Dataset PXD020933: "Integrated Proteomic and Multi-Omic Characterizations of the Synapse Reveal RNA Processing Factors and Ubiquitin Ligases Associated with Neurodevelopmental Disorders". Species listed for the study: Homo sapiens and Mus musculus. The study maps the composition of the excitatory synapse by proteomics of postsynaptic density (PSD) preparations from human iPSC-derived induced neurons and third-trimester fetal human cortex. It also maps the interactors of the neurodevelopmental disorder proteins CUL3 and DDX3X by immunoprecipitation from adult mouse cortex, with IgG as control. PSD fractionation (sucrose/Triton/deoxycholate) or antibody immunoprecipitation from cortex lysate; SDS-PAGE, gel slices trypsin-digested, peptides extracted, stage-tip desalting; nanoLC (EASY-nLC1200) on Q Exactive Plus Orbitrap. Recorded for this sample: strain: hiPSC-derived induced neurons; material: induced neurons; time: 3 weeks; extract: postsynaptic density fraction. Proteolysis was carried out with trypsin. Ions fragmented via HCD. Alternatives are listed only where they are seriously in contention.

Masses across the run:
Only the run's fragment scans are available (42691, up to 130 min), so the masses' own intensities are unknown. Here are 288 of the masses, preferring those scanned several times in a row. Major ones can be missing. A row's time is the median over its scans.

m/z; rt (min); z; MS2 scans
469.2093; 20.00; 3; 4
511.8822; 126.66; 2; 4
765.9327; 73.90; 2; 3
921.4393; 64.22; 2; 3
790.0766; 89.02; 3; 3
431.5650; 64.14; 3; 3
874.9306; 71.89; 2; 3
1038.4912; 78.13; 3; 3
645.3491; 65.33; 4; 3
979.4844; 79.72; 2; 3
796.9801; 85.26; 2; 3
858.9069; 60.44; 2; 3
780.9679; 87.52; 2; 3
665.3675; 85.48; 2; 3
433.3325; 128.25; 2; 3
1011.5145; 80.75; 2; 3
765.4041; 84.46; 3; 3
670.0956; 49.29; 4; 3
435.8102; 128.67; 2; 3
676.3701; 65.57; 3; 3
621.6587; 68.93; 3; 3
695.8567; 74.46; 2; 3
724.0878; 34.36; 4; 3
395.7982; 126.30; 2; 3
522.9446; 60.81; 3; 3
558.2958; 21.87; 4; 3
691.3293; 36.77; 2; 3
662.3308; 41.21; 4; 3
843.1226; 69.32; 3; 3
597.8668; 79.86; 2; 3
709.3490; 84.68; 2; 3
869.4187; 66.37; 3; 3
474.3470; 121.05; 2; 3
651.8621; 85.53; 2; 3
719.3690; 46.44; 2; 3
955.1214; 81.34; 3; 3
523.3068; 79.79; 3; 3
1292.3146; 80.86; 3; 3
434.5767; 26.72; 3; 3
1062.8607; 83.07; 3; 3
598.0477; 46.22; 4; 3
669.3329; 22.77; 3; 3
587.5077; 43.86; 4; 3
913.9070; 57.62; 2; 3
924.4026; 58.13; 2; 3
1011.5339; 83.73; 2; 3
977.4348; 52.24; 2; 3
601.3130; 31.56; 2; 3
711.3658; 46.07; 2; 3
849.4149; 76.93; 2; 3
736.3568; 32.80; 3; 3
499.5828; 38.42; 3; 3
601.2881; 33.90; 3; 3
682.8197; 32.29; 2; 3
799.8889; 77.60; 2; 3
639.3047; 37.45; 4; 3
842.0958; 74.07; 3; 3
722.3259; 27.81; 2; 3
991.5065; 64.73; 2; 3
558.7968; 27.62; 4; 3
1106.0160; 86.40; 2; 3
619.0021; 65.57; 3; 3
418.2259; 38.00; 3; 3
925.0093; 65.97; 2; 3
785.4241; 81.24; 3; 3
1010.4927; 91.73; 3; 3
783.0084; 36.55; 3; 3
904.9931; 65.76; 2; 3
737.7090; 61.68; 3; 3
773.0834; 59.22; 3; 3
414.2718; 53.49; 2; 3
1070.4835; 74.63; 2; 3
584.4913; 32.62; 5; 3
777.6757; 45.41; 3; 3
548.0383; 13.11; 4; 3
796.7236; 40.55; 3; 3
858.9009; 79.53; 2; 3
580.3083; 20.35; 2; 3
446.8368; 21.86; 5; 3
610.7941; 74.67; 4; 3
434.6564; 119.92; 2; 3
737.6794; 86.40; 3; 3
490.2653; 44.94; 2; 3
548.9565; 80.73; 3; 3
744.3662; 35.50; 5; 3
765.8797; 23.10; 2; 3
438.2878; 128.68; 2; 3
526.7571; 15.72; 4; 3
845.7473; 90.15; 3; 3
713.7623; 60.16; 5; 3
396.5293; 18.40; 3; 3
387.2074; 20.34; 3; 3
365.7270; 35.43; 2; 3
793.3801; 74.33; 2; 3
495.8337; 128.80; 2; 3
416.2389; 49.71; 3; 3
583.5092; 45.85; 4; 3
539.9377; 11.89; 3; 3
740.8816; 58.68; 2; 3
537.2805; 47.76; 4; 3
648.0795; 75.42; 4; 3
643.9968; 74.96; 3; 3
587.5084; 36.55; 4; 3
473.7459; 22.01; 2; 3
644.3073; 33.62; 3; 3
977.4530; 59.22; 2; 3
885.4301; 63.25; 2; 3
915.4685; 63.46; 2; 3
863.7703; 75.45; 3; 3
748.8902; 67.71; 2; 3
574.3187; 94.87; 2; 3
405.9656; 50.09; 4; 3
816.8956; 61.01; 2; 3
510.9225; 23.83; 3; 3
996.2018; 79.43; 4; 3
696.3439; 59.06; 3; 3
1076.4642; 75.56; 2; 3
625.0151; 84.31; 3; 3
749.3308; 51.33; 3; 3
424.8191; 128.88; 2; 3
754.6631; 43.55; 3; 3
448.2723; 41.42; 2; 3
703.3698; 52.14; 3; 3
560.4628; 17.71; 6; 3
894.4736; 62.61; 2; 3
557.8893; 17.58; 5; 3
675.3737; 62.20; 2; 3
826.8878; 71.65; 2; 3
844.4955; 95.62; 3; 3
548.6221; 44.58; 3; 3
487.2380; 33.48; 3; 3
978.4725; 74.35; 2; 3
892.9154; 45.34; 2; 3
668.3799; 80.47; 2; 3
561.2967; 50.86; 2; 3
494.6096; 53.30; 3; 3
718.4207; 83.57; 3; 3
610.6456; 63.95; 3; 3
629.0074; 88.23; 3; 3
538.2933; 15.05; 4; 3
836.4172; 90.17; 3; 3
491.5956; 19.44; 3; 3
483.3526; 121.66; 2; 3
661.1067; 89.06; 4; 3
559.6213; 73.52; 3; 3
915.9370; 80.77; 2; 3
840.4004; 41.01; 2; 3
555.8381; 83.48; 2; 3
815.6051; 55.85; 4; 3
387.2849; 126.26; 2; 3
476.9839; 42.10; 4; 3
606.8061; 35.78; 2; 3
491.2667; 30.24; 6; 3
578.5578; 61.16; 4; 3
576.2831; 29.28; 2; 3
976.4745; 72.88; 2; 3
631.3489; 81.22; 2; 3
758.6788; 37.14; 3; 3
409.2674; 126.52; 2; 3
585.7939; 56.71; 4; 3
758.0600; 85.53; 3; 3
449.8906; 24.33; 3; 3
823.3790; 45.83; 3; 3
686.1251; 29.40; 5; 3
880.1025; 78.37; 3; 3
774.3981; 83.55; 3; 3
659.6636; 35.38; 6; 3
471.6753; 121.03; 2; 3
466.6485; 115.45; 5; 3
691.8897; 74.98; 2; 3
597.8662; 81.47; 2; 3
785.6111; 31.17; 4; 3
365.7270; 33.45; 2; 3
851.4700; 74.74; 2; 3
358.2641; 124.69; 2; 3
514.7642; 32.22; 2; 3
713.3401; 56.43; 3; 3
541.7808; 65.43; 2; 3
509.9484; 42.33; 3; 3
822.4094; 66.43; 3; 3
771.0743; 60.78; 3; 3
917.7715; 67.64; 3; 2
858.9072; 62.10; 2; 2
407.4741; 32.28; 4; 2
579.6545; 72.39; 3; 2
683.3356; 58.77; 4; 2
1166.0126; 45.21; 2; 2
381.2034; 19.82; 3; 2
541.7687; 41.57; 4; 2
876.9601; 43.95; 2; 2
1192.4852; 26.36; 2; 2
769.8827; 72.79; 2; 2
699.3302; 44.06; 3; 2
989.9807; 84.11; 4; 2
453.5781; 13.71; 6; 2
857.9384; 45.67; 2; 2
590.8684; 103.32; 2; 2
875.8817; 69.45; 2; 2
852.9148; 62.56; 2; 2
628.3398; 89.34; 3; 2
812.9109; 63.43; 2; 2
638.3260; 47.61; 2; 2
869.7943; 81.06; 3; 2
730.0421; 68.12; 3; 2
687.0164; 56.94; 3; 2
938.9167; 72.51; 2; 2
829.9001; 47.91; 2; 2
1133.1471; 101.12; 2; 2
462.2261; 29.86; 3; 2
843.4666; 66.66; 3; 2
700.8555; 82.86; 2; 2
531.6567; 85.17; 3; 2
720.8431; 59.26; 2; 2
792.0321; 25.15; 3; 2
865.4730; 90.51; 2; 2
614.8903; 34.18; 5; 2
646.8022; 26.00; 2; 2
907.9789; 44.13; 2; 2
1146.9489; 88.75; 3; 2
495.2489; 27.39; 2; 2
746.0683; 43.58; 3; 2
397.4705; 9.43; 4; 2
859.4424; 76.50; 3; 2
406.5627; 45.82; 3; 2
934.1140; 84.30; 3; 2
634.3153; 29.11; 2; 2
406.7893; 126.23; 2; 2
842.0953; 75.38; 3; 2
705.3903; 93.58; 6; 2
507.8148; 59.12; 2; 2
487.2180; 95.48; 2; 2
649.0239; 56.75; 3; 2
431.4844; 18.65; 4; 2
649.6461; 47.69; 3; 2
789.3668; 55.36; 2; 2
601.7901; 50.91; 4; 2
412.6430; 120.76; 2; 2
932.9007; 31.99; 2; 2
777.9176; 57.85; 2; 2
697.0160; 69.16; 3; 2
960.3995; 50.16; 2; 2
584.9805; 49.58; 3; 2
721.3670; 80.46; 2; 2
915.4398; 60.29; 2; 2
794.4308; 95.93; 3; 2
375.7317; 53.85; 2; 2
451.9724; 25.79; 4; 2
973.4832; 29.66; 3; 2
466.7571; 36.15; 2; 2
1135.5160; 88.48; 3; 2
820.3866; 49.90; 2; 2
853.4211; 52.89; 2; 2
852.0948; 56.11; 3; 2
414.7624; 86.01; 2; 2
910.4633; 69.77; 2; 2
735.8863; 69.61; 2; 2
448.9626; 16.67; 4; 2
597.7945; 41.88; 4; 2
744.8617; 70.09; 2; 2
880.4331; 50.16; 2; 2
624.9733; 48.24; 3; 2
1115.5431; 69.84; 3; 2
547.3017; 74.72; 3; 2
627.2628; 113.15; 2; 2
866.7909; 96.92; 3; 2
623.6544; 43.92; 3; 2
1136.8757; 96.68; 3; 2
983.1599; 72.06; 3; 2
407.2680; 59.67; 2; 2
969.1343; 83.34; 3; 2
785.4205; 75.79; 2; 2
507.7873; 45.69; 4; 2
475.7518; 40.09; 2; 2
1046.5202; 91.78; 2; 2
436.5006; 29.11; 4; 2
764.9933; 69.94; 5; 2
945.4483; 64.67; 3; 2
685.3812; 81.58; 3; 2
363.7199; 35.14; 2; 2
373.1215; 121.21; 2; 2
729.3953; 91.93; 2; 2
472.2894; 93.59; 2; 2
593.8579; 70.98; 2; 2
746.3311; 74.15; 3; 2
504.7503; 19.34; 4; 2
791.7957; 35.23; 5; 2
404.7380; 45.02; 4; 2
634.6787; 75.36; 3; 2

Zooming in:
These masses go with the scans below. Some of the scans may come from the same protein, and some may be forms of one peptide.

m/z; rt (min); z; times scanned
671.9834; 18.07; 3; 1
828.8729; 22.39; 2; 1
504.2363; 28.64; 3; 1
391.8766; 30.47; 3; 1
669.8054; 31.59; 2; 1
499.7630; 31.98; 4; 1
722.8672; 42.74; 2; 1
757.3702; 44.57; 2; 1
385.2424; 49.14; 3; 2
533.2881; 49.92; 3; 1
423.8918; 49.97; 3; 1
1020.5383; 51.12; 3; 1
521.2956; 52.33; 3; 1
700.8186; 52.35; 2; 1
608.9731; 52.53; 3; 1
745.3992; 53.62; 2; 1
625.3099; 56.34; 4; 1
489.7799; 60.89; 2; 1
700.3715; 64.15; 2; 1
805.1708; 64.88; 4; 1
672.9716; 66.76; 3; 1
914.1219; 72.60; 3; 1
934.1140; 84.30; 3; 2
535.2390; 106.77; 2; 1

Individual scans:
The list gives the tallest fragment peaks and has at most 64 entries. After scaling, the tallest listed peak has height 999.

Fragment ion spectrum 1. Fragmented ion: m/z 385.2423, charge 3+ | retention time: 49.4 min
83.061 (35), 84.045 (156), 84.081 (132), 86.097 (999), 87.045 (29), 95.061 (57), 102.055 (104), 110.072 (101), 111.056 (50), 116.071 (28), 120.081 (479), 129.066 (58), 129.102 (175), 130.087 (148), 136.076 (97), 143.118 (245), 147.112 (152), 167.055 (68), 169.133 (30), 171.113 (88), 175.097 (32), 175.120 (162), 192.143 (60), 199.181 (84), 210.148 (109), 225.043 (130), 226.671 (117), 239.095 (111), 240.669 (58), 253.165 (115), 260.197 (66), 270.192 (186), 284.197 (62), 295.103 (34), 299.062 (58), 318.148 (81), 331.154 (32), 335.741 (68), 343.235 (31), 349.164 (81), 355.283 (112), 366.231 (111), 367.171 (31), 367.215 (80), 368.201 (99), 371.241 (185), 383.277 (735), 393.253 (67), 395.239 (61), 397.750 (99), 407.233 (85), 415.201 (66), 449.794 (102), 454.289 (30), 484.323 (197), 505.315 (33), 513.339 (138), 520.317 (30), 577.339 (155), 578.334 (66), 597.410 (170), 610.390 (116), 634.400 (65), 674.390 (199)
Proposed peptide: IRLPPGIM(+15.99)IK 0.99
Annotation:
* 86.097 = immonium L/I
* 383.277 = b3
* 674.390 = y6
* 270.192 = b2
* 129.102 = y1-H2O
* 577.339 = y5
* 147.112 = y1
* 130.087 = y1-NH3
* 513.339 = y5-CH4SO
* 84.081 = immonium K-NH3
* 610.390 = y6-CH4SO
* 253.165 = b2-NH3
* 355.283 = a3
* 407.233 = y3
* 318.148 = internal GIM(+15.99)
* 415.201 = internal PGIM(+15.99)
* 260.197 = y2
* 634.400 = b6
* 192.143 = b3++
* 240.669 = b4++
* 343.235 = y3-CH4SO
* 520.317 = y4

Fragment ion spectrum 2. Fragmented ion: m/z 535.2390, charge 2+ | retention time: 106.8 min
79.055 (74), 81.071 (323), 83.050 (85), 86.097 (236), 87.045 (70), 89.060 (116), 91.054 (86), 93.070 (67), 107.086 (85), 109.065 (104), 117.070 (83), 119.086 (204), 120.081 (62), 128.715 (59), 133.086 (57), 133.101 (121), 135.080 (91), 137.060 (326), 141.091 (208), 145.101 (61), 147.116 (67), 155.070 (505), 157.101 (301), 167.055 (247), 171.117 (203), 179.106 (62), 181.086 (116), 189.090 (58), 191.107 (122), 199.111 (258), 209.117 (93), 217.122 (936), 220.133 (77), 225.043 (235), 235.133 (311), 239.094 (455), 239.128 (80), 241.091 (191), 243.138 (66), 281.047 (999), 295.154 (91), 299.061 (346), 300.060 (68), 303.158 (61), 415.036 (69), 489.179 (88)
Proposed peptide: none found

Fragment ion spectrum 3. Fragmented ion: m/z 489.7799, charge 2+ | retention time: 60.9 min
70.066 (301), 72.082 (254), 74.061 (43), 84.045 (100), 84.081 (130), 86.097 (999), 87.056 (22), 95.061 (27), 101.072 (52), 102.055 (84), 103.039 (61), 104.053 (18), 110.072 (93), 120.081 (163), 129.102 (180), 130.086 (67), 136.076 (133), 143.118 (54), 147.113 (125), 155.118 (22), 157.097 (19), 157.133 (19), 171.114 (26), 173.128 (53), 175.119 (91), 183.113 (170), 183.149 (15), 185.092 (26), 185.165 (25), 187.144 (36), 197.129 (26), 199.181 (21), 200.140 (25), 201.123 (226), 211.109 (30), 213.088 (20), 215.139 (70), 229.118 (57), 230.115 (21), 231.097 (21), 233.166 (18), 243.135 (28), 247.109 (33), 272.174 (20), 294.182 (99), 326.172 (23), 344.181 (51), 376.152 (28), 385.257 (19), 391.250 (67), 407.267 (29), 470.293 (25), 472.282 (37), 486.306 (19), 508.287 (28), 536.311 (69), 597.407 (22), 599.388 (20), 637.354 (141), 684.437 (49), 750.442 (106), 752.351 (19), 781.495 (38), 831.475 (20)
Proposed peptide: EVLTEIFK 0.99
Annotation:
* 86.097 = immonium L/I
* 72.082 = immonium V
* 201.123 = a2
* 129.102 = y1-H2O
* 120.081 = immonium F
* 637.354 = y5
* 84.081 = immonium K-NH3
* 147.113 = y1
* 750.442 = y6
* 84.045 = immonium E-H2O
* 294.182 = y2
* 102.055 = a1
* 215.139 = internal LT
* 536.311 = y4
* 130.086 = y1-NH3
* 229.118 = b2
* 344.181 = internal LTE
* 74.061 = immonium T
* 187.144 = internal LT-CO
* 211.109 = b2-H2O
* 407.267 = y3
* 243.135 = internal EI
* 197.129 = internal LT-H2O
* 326.172 = internal LTE-H2O
* 231.097 = internal TE
* 213.088 = internal TE-H2O

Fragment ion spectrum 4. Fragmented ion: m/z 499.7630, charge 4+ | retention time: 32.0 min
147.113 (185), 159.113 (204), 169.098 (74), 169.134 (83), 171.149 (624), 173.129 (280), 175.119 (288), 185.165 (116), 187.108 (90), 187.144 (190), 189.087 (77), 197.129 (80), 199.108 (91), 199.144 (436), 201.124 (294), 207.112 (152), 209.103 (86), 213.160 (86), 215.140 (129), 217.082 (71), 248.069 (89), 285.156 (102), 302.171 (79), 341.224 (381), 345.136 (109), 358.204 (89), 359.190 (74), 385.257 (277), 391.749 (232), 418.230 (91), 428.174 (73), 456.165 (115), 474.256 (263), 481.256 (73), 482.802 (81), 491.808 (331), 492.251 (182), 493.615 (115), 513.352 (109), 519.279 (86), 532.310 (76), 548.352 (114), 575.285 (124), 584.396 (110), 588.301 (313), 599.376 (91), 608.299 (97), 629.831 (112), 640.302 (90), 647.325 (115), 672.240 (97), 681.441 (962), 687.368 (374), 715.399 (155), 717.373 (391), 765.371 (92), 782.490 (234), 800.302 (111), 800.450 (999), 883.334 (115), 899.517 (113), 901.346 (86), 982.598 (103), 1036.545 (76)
Proposed peptide: SC(+57.02)AHSEQTLSLTPAKPIR 0.99
Annotation:
* 681.441 = y6
* 341.224 = y6++
* 491.808 = y9++
* 175.119 = y1
* 385.257 = y3
* 782.490 = y7
* 391.749 = y7++
* 456.165 = b4
* 883.334 = b8-H2O
* 548.352 = y10++
* 800.302 = b7
* 584.396 = y5
* 513.352 = y4
* 982.598 = y9
* 672.240 = b6
* 248.069 = b2
* 901.346 = b8
* 482.802 = y9-H2O++
* 302.171 = internal TLS
* 428.174 = a4

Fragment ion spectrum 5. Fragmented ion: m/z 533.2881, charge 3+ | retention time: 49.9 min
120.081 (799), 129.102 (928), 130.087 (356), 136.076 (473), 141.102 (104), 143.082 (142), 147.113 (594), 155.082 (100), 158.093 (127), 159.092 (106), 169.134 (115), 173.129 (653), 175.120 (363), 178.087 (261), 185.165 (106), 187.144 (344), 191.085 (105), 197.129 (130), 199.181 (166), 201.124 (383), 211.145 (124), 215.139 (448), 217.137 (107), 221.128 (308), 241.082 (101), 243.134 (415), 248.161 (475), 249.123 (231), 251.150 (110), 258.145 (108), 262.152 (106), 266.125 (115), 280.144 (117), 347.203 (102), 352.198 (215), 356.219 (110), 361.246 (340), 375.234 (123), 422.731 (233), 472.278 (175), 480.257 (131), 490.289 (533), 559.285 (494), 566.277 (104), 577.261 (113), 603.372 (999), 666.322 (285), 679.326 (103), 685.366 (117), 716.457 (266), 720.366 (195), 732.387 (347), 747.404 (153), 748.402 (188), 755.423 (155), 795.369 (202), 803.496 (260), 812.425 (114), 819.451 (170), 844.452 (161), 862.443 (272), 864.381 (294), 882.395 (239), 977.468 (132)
Proposed peptide: TLHQGEESLLELTK 0.99
Annotation:
* 603.372 = y5
* 129.102 = y1-H2O
* 147.113 = y1
* 490.289 = y4
* 248.161 = y2
* 215.139 = b2
* 130.087 = y1-NH3
* 187.144 = a2
* 361.246 = y3
* 864.381 = b8-H2O
* 666.322 = b6
* 716.457 = y6
* 803.496 = y7
* 882.395 = b8
* 352.198 = b3
* 795.369 = b7
* 472.278 = y4-H2O
* 977.468 = b9-H2O
* 480.257 = b4
* 197.129 = b2-H2O
* 356.219 = internal LLE

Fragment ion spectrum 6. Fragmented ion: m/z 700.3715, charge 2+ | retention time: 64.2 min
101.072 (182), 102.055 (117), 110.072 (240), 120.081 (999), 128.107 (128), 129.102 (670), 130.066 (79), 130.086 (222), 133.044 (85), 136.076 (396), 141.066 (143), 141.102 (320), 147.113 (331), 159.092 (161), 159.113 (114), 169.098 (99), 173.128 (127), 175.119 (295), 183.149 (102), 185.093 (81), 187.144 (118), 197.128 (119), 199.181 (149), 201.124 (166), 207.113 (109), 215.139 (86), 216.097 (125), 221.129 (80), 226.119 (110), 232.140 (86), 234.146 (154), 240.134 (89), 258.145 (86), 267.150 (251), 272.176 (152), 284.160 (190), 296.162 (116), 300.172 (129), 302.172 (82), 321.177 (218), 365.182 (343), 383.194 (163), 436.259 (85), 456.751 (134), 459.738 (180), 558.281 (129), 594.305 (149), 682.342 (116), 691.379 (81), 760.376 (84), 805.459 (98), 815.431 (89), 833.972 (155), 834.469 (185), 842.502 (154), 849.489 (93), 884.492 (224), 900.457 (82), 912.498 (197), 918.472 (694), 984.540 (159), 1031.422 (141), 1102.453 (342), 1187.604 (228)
Proposed peptide: (-17.03)-QLASVPSSQLC(+57.02)VK 0.90
Annotation:
* 918.472 = y8
* 129.102 = y1-H2O
* 365.182 = b4-H2O
* 147.113 = y1
* 130.086 = y1-NH3
* 101.072 = immonium Q
* 459.738 = y8++
* 383.194 = b4
* 197.128 = a2
* 296.162 = b3
* 207.113 = b2-H2O
* 133.044 = immonium C(cam)
* 900.457 = y8-H2O

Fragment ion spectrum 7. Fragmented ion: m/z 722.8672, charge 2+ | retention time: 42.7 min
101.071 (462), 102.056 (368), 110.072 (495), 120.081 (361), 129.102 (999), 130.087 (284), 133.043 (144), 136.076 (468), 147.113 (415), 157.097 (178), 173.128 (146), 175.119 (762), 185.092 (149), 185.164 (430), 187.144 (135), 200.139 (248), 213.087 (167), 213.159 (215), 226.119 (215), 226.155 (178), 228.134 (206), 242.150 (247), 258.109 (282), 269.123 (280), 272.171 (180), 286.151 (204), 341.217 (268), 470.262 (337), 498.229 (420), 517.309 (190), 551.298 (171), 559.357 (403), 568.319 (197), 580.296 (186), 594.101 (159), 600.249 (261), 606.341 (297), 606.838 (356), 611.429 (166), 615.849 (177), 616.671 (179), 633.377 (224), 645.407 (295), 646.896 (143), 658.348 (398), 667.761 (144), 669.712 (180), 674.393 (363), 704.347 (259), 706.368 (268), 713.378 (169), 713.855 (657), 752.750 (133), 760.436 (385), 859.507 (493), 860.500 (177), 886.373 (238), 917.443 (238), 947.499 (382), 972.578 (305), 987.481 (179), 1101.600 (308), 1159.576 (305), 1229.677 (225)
Proposed peptide: ERPDC(+57.02)LDTVLAR 0.99
Annotation:
* 175.119 = y1
* 713.855 = parent-H2O++
* 498.229 = b4
* 559.357 = y5
* 658.348 = y11++
* 947.499 = y8
* 102.056 = a1
* 1159.576 = y10
* 269.123 = b2-NH3
* 886.373 = b7
* 286.151 = b2
* 580.296 = y10++
* 133.043 = immonium C(cam)

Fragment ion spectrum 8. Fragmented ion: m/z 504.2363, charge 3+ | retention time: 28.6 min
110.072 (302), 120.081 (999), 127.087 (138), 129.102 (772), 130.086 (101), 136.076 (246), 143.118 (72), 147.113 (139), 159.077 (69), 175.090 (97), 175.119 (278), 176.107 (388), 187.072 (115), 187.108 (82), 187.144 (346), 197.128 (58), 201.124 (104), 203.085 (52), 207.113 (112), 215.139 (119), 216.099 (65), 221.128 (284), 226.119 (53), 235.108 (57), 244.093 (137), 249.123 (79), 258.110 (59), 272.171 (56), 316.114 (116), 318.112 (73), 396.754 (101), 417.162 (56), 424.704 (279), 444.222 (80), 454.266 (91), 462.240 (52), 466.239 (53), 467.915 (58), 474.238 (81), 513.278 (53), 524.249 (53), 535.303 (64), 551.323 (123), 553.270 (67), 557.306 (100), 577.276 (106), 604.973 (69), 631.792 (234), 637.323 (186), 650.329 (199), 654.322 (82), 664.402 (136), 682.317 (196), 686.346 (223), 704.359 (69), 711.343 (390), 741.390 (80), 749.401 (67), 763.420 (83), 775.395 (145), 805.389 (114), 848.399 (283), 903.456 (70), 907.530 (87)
Proposed peptide: FTGEEVHGTSGSFR 0.99
Annotation:
* 120.081 = immonium F
* 711.343 = y7
* 110.072 = immonium H
* 221.128 = a2
* 848.399 = y8
* 424.704 = y8++
* 175.119 = y1
* 631.792 = y12++
* 682.317 = y13++
* 316.114 = internal GEE
* 654.322 = y6
* 474.238 = y9++
* 249.123 = b2
* 553.270 = y5
* 417.162 = internal TGEE
* 466.239 = y4

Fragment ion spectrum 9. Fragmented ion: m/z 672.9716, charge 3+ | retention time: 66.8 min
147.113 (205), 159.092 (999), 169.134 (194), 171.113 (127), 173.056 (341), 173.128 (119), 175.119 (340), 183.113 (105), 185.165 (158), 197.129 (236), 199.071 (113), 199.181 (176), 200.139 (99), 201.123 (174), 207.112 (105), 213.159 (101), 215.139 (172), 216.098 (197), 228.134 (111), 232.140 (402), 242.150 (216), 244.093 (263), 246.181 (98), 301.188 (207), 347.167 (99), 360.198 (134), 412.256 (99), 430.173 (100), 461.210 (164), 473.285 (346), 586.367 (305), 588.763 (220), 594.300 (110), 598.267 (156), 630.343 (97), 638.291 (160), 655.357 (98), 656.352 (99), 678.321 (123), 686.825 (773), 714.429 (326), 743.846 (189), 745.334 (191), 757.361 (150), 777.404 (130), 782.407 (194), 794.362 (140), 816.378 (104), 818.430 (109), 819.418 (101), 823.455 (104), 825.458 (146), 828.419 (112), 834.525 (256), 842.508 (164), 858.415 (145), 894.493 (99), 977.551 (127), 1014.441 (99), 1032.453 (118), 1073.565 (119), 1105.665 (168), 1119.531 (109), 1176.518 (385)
Proposed peptide: DGAWTNPVGTC(+57.02)LFHNN(+0.98)GR 0.99
Annotation:
* 159.092 = immonium W
* 686.825 = y12++
* 232.140 = y2
* 1176.518 = y10
* 173.056 = b2
* 175.119 = y1
* 244.093 = b3
* 197.129 = internal PV
* 588.763 = y10++
* 216.098 = a3
* 169.134 = internal PV-CO
* 745.334 = y6
* 743.846 = y13++
* 461.210 = y4
* 638.291 = y11++
* 598.267 = y5
* 858.415 = y7
* 794.362 = y14++
* 430.173 = b4
* 347.167 = y3

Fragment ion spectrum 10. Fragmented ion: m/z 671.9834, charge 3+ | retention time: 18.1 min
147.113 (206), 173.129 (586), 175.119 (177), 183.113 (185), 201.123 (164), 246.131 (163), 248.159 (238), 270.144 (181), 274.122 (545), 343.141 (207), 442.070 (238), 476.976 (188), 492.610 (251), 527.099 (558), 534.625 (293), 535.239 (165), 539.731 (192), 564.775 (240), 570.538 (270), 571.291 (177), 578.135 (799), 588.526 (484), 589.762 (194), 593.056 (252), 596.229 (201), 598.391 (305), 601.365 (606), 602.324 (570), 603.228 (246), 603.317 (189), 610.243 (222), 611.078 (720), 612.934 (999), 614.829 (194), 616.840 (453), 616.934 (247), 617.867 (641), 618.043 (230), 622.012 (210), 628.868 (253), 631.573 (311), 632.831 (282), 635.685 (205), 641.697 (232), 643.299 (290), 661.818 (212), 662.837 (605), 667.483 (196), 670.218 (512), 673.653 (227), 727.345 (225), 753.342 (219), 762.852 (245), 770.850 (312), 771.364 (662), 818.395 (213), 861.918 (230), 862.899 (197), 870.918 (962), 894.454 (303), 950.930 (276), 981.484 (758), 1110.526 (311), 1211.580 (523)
Proposed peptide: LC(+57.02)SLSNQTESSSSEKQTK 0.99
Annotation:
* 870.918 = y16++
* 981.484 = y9
* 274.122 = b2
* 1211.580 = y11
* 770.850 = y14++
* 1110.526 = y10
* 894.454 = y8
* 950.930 = y17++
* 248.159 = y2
* 861.918 = y16-H2O++
* 727.345 = y13++
* 818.395 = y15-H2O++
* 343.141 = b3-H2O
* 147.113 = y1
* 246.131 = a2

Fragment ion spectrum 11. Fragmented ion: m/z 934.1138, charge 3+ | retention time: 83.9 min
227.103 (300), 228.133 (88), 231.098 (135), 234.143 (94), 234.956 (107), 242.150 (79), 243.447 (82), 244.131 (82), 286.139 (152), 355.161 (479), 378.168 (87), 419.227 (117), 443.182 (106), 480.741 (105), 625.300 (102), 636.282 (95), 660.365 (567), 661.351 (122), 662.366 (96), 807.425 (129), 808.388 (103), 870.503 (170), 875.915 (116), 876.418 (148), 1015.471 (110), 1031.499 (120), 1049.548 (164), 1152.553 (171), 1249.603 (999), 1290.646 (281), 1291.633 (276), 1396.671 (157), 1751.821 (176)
Proposed peptide: QIC(+57.02)SFLQTAPEQFPSEEFPISESK at M+1 0.90
Annotation:
* 1249.603 = y11
* 660.365 = y6
* 355.161 = internal PEQ
* 227.103 = internal PE
* 1152.553 = y10
* 1396.671 = y12
* 876.418 = y15++ iso1
* 807.425 = y7
* 1031.499 = b9-H2O
* 875.915 = y15++
* 443.182 = internal PSEE
* 625.300 = y11++
* 636.282 = b5
* 234.143 = y2
* 242.150 = b2

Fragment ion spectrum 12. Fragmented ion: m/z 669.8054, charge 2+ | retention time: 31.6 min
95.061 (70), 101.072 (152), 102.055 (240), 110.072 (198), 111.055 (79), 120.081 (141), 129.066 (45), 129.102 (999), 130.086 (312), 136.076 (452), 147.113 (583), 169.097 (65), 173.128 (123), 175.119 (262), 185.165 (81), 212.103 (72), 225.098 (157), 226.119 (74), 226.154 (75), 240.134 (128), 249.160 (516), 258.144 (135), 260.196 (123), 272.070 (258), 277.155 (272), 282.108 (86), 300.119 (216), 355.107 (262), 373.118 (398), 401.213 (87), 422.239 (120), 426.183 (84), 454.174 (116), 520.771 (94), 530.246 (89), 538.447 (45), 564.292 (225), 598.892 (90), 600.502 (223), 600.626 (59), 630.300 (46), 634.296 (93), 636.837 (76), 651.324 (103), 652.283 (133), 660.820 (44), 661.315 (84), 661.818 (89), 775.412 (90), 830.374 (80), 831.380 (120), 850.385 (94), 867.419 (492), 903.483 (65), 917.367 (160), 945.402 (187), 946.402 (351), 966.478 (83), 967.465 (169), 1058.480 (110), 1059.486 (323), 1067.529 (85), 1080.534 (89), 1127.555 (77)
Proposed peptide: C(+57.02)Q(-17.03)TVSKDDFQK 0.90
Annotation:
* 129.102 = y1-H2O
* 147.113 = y1
* 867.419 = y7
* 373.118 = b3
* 130.086 = y1-NH3
* 355.107 = b3-H2O
* 272.070 = b2
* 917.367 = b8
* 101.072 = immonium Q
* 120.081 = immonium F
* 258.144 = y2-NH3
* 652.283 = y5
* 422.239 = y3
* 454.174 = b4-H2O
* 850.385 = y7-NH3
* 1067.529 = y9
* 966.478 = y8

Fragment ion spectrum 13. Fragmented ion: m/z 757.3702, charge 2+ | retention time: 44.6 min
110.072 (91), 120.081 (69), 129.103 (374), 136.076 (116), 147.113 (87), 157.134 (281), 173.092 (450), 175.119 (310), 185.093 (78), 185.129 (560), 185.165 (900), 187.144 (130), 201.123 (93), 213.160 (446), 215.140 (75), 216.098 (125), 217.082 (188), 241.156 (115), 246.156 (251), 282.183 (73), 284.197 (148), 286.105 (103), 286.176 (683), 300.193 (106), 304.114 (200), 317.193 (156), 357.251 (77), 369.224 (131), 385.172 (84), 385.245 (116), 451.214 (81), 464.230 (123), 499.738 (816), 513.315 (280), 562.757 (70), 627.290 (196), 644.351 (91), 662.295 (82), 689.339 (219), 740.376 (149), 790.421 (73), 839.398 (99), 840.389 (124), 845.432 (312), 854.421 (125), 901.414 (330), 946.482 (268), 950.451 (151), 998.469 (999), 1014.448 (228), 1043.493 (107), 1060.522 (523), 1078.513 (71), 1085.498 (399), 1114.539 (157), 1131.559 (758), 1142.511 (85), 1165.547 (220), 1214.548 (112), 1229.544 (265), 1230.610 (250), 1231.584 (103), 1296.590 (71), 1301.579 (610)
Proposed peptide: VISESPPDQWEAR 0.99
Annotation:
* 998.469 = y8
* 185.165 = a2
* 499.738 = y8++
* 1301.579 = y11
* 213.160 = b2
* 1085.498 = y9
* 901.414 = y7
* 175.119 = y1
* 246.156 = y2
* 689.339 = y5
* 304.114 = internal SES
* 1214.548 = y10
* 300.193 = b3
* 286.105 = internal SES-H2O
* 451.214 = y7++
* 282.183 = b3-H2O

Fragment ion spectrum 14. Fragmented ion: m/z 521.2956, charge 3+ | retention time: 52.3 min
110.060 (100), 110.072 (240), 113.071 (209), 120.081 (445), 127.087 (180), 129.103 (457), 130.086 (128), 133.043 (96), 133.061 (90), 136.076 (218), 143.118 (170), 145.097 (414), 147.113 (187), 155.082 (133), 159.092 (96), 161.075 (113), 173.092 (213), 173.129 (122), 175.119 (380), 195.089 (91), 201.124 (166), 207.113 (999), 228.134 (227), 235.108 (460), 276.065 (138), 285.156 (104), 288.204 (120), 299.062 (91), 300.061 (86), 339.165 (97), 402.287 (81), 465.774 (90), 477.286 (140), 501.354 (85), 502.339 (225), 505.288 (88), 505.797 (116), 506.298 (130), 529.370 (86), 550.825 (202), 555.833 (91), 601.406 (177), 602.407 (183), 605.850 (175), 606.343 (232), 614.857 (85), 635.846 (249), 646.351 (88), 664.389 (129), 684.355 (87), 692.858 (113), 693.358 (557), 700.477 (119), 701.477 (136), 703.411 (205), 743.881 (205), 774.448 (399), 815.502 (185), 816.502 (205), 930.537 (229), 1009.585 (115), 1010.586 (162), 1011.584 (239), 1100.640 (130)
Proposed peptide: SFVQGLGVASDVVRK 0.99
Annotation:
* 207.113 = a2
* 235.108 = b2
* 129.103 = y1-H2O
* 120.081 = immonium F
* 774.448 = y7
* 606.343 = y12-NH3++
* 930.537 = y9
* 228.134 = internal GLG
* 703.411 = y6
* 550.825 = y11++
* 147.113 = y1
* 605.850 = y12-H2O++
* 1100.640 = y11
* 664.389 = y13++
* 130.086 = y1-NH3
* 285.156 = internal VQG
* 465.774 = y9++
* 614.857 = y12++
* 501.354 = y4
* 402.287 = y3

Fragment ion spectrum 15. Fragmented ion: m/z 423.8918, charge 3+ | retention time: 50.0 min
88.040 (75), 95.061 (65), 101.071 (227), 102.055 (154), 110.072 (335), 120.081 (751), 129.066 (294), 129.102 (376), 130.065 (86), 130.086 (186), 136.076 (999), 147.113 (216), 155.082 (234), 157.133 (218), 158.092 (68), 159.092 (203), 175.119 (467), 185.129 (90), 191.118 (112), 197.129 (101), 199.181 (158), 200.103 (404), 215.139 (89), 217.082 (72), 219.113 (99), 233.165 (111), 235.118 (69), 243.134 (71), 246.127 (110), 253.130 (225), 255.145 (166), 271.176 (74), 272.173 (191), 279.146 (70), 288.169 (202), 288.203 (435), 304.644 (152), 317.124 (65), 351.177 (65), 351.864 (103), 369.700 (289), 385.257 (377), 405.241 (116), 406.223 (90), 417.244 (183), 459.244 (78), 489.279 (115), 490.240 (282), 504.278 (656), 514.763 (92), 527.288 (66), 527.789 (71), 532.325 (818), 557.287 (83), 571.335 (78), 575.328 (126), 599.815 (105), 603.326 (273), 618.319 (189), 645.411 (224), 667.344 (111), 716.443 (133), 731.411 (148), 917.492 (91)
Proposed peptide: AFRDLYSELR 0.99
Annotation:
* 136.076 = immonium Y
* 120.081 = immonium F
* 504.278 = y4
* 175.119 = y1
* 288.203 = y2
* 490.240 = b4
* 603.326 = b5
* 417.244 = y3
* 102.055 = immonium E
* 575.328 = a5
* 191.118 = a2
* 667.344 = y5
* 599.815 = y9++
* 219.113 = b2
* 88.040 = immonium D
* 271.176 = y2-NH3
* 158.092 = y1-NH3

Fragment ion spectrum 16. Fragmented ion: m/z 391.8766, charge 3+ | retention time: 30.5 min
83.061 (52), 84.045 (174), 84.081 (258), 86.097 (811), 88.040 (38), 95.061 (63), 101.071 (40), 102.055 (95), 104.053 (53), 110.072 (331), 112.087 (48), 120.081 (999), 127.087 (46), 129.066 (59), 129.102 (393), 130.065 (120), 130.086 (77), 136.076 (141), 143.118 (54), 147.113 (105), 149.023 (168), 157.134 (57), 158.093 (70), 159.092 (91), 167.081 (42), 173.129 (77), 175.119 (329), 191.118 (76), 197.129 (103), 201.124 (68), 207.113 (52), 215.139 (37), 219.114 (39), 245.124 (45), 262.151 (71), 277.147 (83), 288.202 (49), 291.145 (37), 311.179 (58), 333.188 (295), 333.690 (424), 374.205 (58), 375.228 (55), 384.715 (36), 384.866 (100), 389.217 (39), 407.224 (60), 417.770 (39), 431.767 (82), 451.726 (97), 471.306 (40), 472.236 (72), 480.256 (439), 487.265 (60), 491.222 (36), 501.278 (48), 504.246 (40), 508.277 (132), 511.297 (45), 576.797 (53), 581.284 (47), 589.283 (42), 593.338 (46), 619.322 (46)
Proposed peptide: HKEWLFASR 0.98
Annotation:
* 120.081 = immonium F
* 86.097 = immonium L/I
* 480.256 = y4
* 110.072 = immonium H
* 175.119 = y1
* 333.188 = y3
* 84.081 = immonium K-NH3
* 84.045 = immonium E-H2O
* 102.055 = immonium E
* 159.092 = immonium W
* 191.118 = internal FA-CO
* 262.151 = y2
* 158.093 = y1-NH3
* 112.087 = immonium R-NH3
* 581.284 = b4
* 593.338 = y5
* 245.124 = y2-NH3
* 219.114 = internal FA
* 291.145 = b4++

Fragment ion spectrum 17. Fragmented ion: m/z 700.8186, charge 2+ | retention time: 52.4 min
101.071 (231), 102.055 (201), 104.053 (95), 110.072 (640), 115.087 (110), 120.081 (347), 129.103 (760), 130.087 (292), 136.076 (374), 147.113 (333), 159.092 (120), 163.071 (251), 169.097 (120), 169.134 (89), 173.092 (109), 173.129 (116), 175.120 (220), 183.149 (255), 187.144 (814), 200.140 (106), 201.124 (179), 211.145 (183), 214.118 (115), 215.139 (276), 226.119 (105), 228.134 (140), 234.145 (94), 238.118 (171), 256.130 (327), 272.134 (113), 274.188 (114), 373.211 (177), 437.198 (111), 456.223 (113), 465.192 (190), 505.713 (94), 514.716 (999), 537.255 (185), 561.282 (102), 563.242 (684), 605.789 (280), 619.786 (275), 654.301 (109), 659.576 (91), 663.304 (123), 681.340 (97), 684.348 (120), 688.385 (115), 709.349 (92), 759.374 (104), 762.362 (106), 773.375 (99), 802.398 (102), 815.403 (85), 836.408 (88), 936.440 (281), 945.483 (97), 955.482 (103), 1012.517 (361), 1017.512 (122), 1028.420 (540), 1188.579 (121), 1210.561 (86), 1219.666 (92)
Proposed peptide: C(+39.99)AIHYREDPLSG 0.70
Annotation:
* 514.716 = b8++
* 563.242 = b9++
* 110.072 = immonium H
* 1028.420 = b8
* 136.076 = immonium Y
* 936.440 = y8
* 619.786 = b10++
* 163.071 = y2
* 102.055 = immonium E
* 465.192 = b4
* 537.255 = y9++
* 373.211 = y4
* 663.304 = b11++
* 437.198 = a4
* 654.301 = b11-H2O++
* 773.375 = y7
* 505.713 = b8-H2O++

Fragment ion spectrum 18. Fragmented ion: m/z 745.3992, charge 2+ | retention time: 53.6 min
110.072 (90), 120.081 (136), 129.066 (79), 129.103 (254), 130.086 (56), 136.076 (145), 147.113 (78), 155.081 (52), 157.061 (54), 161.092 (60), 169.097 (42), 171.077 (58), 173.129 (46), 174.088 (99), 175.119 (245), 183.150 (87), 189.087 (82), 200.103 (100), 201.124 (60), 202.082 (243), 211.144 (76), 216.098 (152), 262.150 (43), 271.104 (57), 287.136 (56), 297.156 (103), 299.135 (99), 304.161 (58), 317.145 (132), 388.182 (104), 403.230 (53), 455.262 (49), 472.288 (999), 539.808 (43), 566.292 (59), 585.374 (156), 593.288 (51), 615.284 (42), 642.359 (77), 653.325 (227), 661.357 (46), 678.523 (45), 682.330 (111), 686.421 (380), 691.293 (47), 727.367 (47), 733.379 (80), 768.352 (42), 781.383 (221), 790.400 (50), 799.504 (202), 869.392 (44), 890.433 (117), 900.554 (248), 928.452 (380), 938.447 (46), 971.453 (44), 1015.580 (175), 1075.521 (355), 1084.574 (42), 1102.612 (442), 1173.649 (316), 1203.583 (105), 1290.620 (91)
Proposed peptide: TSQASDTLTIPLSR 0.99
Annotation:
* 472.288 = y4
* 1102.612 = y10
* 686.421 = y6
* 1173.649 = y11
* 900.554 = y8
* 175.119 = y1
* 799.504 = y7
* 1015.580 = y9
* 585.374 = y5
* 216.098 = internal SQ
* 317.145 = b3
* 388.182 = b4
* 200.103 = internal QA
* 299.135 = b3-H2O
* 183.150 = internal IP-CO
* 189.087 = b2
* 642.359 = y12-H2O++
* 211.144 = internal IP
* 201.124 = internal LS
* 161.092 = a2
* 171.077 = b2-H2O
* 287.136 = internal SQA
* 455.262 = y4-NH3
* 691.293 = b7
* 173.129 = internal LS-CO
* 262.150 = y2
Likely co-fragmented peptide: NSSQFFQSYVER (2+), giving b2 202.082, y2 304.161, y3 403.230, y4 566.292, y5 653.325, y6 781.383, y7 928.452, y8 1075.521, y9 1203.583, y10 1290.620

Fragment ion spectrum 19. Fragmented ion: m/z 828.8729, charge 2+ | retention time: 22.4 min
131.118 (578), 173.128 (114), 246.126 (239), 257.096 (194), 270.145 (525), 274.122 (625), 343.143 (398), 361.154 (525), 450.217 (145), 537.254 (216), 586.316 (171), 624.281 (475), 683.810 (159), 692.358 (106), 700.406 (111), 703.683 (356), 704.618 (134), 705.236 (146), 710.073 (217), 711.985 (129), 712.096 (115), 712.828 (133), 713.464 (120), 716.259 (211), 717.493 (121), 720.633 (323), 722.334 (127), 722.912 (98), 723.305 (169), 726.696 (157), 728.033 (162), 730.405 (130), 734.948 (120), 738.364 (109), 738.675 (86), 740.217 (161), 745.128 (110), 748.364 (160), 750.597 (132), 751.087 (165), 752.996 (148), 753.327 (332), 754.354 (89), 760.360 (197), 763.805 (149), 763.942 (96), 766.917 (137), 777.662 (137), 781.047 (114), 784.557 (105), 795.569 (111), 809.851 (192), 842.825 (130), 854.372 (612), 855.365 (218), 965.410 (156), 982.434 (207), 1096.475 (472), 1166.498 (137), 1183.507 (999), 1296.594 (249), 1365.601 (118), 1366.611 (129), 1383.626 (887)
Against scan 10, the neutral mass is about 357.20 Da lighter. The peaks in common include scan 10's b2. Moved by the same mass: that scan's y8 to 537.254 (y5 here), y9 to 624.281 (y6 here), y10 to 753.327 (y7 here), y11 to 854.372 (y8 here).
Proposed peptide: LC(+57.02)SLSNQTESSSSEK 0.99
Annotation:
* 1183.507 = y11
* 1383.626 = y13
* 274.122 = b2
* 854.372 = y8
* 361.154 = b3
* 624.281 = y6
* 1096.475 = y10
* 343.143 = b3-H2O
* 753.327 = y7
* 1296.594 = y12
* 246.126 = a2
* 537.254 = y5
* 982.434 = y9
* 683.810 = y13-NH3++
* 965.410 = y9-NH3
* 450.217 = y4
* 1366.611 = y13-NH3
* 1365.601 = y13-H2O

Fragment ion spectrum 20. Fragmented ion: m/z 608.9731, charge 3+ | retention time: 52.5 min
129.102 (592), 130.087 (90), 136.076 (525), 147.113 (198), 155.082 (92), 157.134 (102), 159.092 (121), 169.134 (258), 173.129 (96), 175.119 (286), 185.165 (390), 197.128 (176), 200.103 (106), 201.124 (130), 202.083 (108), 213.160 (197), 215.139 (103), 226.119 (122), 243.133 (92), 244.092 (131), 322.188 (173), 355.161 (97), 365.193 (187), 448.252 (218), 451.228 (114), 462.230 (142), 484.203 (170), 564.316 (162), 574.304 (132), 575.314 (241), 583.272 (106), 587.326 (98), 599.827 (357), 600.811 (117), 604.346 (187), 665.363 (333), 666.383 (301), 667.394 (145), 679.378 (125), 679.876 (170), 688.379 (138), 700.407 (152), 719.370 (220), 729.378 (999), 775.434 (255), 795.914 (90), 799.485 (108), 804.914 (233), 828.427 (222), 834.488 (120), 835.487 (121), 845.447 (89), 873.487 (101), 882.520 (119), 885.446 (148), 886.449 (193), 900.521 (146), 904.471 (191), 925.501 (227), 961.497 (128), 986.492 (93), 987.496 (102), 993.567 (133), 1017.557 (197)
Proposed peptide: NSEELYKEIDGVATTR 0.90
Annotation:
* 136.076 = immonium Y
* 175.119 = y1
* 719.370 = y7
* 448.252 = y4
* 604.346 = y6
* 961.497 = y9
* 202.083 = b2
Likely co-fragmented peptide: VLMKDIVTPVPQEEVK (3+), giving y1 147.113, b2 213.160, b5 587.326, b6 700.407, y6 729.378, b8 900.521, y8 925.501

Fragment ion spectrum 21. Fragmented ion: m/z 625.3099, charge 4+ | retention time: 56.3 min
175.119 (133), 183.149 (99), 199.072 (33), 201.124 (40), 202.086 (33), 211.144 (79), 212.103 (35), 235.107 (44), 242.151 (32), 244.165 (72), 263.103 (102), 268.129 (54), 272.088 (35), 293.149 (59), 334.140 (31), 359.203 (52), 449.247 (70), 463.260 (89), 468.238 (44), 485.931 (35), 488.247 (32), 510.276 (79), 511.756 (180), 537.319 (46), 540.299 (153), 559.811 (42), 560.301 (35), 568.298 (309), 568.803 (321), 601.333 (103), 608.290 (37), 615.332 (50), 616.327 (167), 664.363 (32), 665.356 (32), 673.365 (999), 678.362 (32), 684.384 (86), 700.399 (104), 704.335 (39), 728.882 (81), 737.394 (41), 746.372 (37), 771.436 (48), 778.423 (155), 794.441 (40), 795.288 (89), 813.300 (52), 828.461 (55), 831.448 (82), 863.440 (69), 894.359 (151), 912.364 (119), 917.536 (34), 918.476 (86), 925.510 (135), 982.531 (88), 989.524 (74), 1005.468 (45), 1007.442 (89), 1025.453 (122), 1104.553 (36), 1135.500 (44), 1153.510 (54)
Proposed peptide: EDQSSHEVLQPLLSSSEGRPFR 0.90
Annotation:
* 673.365 = y12++
* 568.803 = y10++ iso1
* 568.298 = y10++
* 511.756 = y9++
* 616.327 = y11-NH3++
* 894.359 = b8-H2O
* 175.119 = y1
* 1025.453 = b9
* 912.364 = b8
* 183.149 = internal PL-CO
* 795.288 = b7-H2O
* 1007.442 = b9-H2O
* 728.882 = y13-NH3++
* 211.144 = internal PL
* 449.247 = y12+++
* 1153.510 = b10
* 813.300 = b7
* 615.332 = y5-NH3
* 1005.468 = y9-NH3
* 1135.500 = b10-H2O
* 468.238 = y8++
* 737.394 = y13++
* 201.124 = internal LS
* 242.151 = internal LQ
* 664.363 = y12-H2O++

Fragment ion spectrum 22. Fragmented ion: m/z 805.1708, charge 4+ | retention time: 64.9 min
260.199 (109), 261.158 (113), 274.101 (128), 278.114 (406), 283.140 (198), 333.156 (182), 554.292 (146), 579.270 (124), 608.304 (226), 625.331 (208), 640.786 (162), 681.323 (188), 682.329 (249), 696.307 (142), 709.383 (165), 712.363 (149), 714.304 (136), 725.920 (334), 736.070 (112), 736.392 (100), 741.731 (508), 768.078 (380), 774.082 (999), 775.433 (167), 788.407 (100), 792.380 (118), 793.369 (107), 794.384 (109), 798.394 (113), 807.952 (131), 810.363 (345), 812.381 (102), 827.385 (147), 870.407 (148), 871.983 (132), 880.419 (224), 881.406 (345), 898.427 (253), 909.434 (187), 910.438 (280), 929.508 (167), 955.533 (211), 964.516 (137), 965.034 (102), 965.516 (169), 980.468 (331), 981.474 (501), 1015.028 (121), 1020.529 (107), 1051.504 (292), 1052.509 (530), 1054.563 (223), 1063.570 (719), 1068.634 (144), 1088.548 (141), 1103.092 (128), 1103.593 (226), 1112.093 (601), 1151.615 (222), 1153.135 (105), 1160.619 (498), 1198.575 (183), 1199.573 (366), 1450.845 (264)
Proposed peptide: DASPANTGLAPPPTADQYPSVVLSTDRVHIK 0.90
Annotation:
* 774.082 = y21+++
* 1063.570 = y19++
* 1112.093 = y20++
* 741.731 = y20+++
* 1160.619 = y21++
* 810.363 = b9-NH3
* 881.406 = b10-NH3
* 725.920 = y13++
* 1450.845 = y13
* 898.427 = b10
* 1103.593 = y20-NH3++
* 880.419 = b10-H2O
* 1054.563 = y19-H2O++
* 1151.615 = y21-H2O++
* 955.533 = y8
* 283.140 = internal PAN
* 709.383 = y19+++
* 827.385 = b9
* 554.292 = internal PANTGL
* 1068.634 = y9
* 696.307 = b8-H2O
* 964.516 = y17++
* 714.304 = b8
* 1103.092 = y20-H2O++
* 274.101 = b3
* 1015.028 = y18++
* 260.199 = y2
Likely co-fragmented peptide: YGGMFAAVEGAYENK (2+), giving y2 261.158, b3 278.114, y6 681.323, y8 909.434, y9 980.468, y10 1051.504, y11 1198.575

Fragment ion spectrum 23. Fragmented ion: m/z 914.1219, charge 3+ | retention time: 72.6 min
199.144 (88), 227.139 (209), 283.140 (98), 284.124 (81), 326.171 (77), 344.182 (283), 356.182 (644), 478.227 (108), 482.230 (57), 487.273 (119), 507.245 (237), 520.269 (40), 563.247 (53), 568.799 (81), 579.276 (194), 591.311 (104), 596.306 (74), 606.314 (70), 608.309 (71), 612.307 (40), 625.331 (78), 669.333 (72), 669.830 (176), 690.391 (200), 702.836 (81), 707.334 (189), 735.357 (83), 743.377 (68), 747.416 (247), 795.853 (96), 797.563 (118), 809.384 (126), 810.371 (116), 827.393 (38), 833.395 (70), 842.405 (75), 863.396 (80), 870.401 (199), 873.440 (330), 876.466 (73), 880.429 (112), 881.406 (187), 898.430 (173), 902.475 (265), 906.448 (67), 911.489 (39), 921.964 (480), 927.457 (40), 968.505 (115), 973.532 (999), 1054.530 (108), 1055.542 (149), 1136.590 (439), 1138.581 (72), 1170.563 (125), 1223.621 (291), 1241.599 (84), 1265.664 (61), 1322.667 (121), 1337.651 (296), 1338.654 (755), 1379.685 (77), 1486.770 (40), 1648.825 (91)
Compared with scan 22, this peptide measures about 477.31 Da lighter. The peaks in common include that scan's b9 and b10. Shifted by that mass, divided by the ion's charge: that scan's y8 to 478.227 (y4 here), y9 to 591.311 (y5 here), y13 to 973.532 (y9 here), y13++ to 487.273 (y9++ here), y20++ to 873.440 (y16++ here).
Proposed peptide: DASPANTGLAPPPTADQYPSVVLSTDR 0.90
Annotation:
* 973.532 = y9
* 921.964 = y17++
* 1136.590 = y10
* 873.440 = y16++
* 579.276 = internal PPPTAD
* 881.406 = b10-NH3
* 898.430 = b10
* 809.384 = b9-H2O
* 487.273 = y9++
* 810.371 = b9-NH3
* 880.429 = b10-H2O
* 478.227 = y4
* 591.311 = y5
* 283.140 = internal PAN
* 1648.825 = y15
* 568.799 = y10++
* 1379.685 = y12
* 827.393 = b9

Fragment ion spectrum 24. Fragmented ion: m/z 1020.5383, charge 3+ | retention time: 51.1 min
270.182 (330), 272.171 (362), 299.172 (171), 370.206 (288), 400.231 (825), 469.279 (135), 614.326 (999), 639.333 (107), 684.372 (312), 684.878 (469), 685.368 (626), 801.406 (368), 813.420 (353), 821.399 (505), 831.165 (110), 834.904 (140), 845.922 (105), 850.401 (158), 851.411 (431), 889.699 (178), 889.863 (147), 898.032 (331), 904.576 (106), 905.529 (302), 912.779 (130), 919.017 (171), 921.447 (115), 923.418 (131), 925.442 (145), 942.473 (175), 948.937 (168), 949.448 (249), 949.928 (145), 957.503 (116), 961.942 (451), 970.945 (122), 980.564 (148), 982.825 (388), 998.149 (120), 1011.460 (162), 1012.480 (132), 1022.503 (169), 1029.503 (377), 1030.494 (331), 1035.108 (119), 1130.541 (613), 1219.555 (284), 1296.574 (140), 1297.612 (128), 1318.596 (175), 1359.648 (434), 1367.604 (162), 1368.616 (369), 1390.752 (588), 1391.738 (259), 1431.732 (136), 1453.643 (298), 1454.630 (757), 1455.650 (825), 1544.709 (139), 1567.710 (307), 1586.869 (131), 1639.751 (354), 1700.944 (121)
Proposed peptide: VVAVNNIGRGPPSEPVLTQTSEQAPSSAPR at M+1 0.90
Annotation:
* 614.326 = y6
* 685.368 = y7
* 1130.541 = y11
* 1390.752 = b14
* 1359.648 = y13
* 1029.503 = y10
* 272.171 = y2
* 813.420 = y8
* 270.182 = b3
* 905.529 = b9-H2O
* 942.473 = y9
* 980.564 = b10
* 925.442 = y9-NH3
* 1012.480 = y10-NH3
* 1586.869 = b16

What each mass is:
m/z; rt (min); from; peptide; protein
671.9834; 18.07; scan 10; LC(+57.02)SLSNQTESSSSEKQTK; HECTD4
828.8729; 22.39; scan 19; LC(+57.02)SLSNQTESSSSEK; HECTD4
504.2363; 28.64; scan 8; FTGEEVHGTSGSFR; HECTD4
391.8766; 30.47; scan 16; HKEWLFASR; VPS18
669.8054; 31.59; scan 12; C(+57.02)Q(-17.03)TVSKDDFQK; HECTD4
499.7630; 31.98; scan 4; SC(+57.02)AHSEQTLSLTPAKPIR; HECTD4
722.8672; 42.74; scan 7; ERPDC(+57.02)LDTVLAR; VPS18
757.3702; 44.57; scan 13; VISESPPDQWEAR; GCN1
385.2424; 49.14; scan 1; IRLPPGIM(+15.99)IK; HECTD4
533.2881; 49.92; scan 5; TLHQGEESLLELTK; HECTD4
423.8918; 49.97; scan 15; AFRDLYSELR; GPC1
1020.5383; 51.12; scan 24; VVAVNNIGRGPPSEPVLTQTSEQAPSSAPR at M+1; PTPRD
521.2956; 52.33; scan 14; SFVQGLGVASDVVRK; GPC1
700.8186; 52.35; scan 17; C(+39.99)AIHYREDPLSG (uncertain); HECTD4, if the peptide is right
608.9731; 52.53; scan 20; NSEELYKEIDGVATTR; PTPRD
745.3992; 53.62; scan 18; TSQASDTLTIPLSR; HECTD4
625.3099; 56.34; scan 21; EDQSSHEVLQPLLSSSEGRPFR; HECTD4
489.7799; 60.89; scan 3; EVLTEIFK; HECTD4
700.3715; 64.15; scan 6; (-17.03)-QLASVPSSQLC(+57.02)VK; HECTD4
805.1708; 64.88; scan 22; DASPANTGLAPPPTADQYPSVVLSTDRVHIK; HECTD4
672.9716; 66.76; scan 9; DGAWTNPVGTC(+57.02)LFHNN(+0.98)GR; HECTD4
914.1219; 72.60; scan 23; DASPANTGLAPPPTADQYPSVVLSTDR; HECTD4
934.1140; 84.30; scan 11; QIC(+57.02)SFLQTAPEQFPSEEFPISESK at M+1; HECTD4
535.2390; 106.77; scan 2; unknown; -

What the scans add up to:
- Scans 1, 3, 4, 5, 6, 8, 9, 10, 11, 12, 18, 19, 21, 22 and 23: 15 peptides of Probable E3 ubiquitin-protein ligase HECTD4 (HECTD4, Q9Y4D8). These scans cover residues 425-435, 869-878, 1298-1315, 1537-1558, 1786-1799, 2026-2043, 2543-2580, 2644-2674, 3250-3275, 3612-3624 and 3639-3652 of its 3996 residues. Scan 17 may belong here too.
- Scans 7 and 16: 2 peptides of Vacuolar protein sorting-associated protein 18 homolog (VPS18, Q9P253). These scans cover residues 417-428 and 532-540 of its 973 residues.
- Scans 14 and 15: 2 peptides of Glypican-1 (GPC1, P35052). These scans cover residues 140-149 and 222-236 of its 558 residues.
- Scans 20 and 24: 2 peptides of Receptor-type tyrosine-protein phosphatase delta (PTPRD, P23468). These scans cover residues 362-377 and 393-422 of its 1912 residues.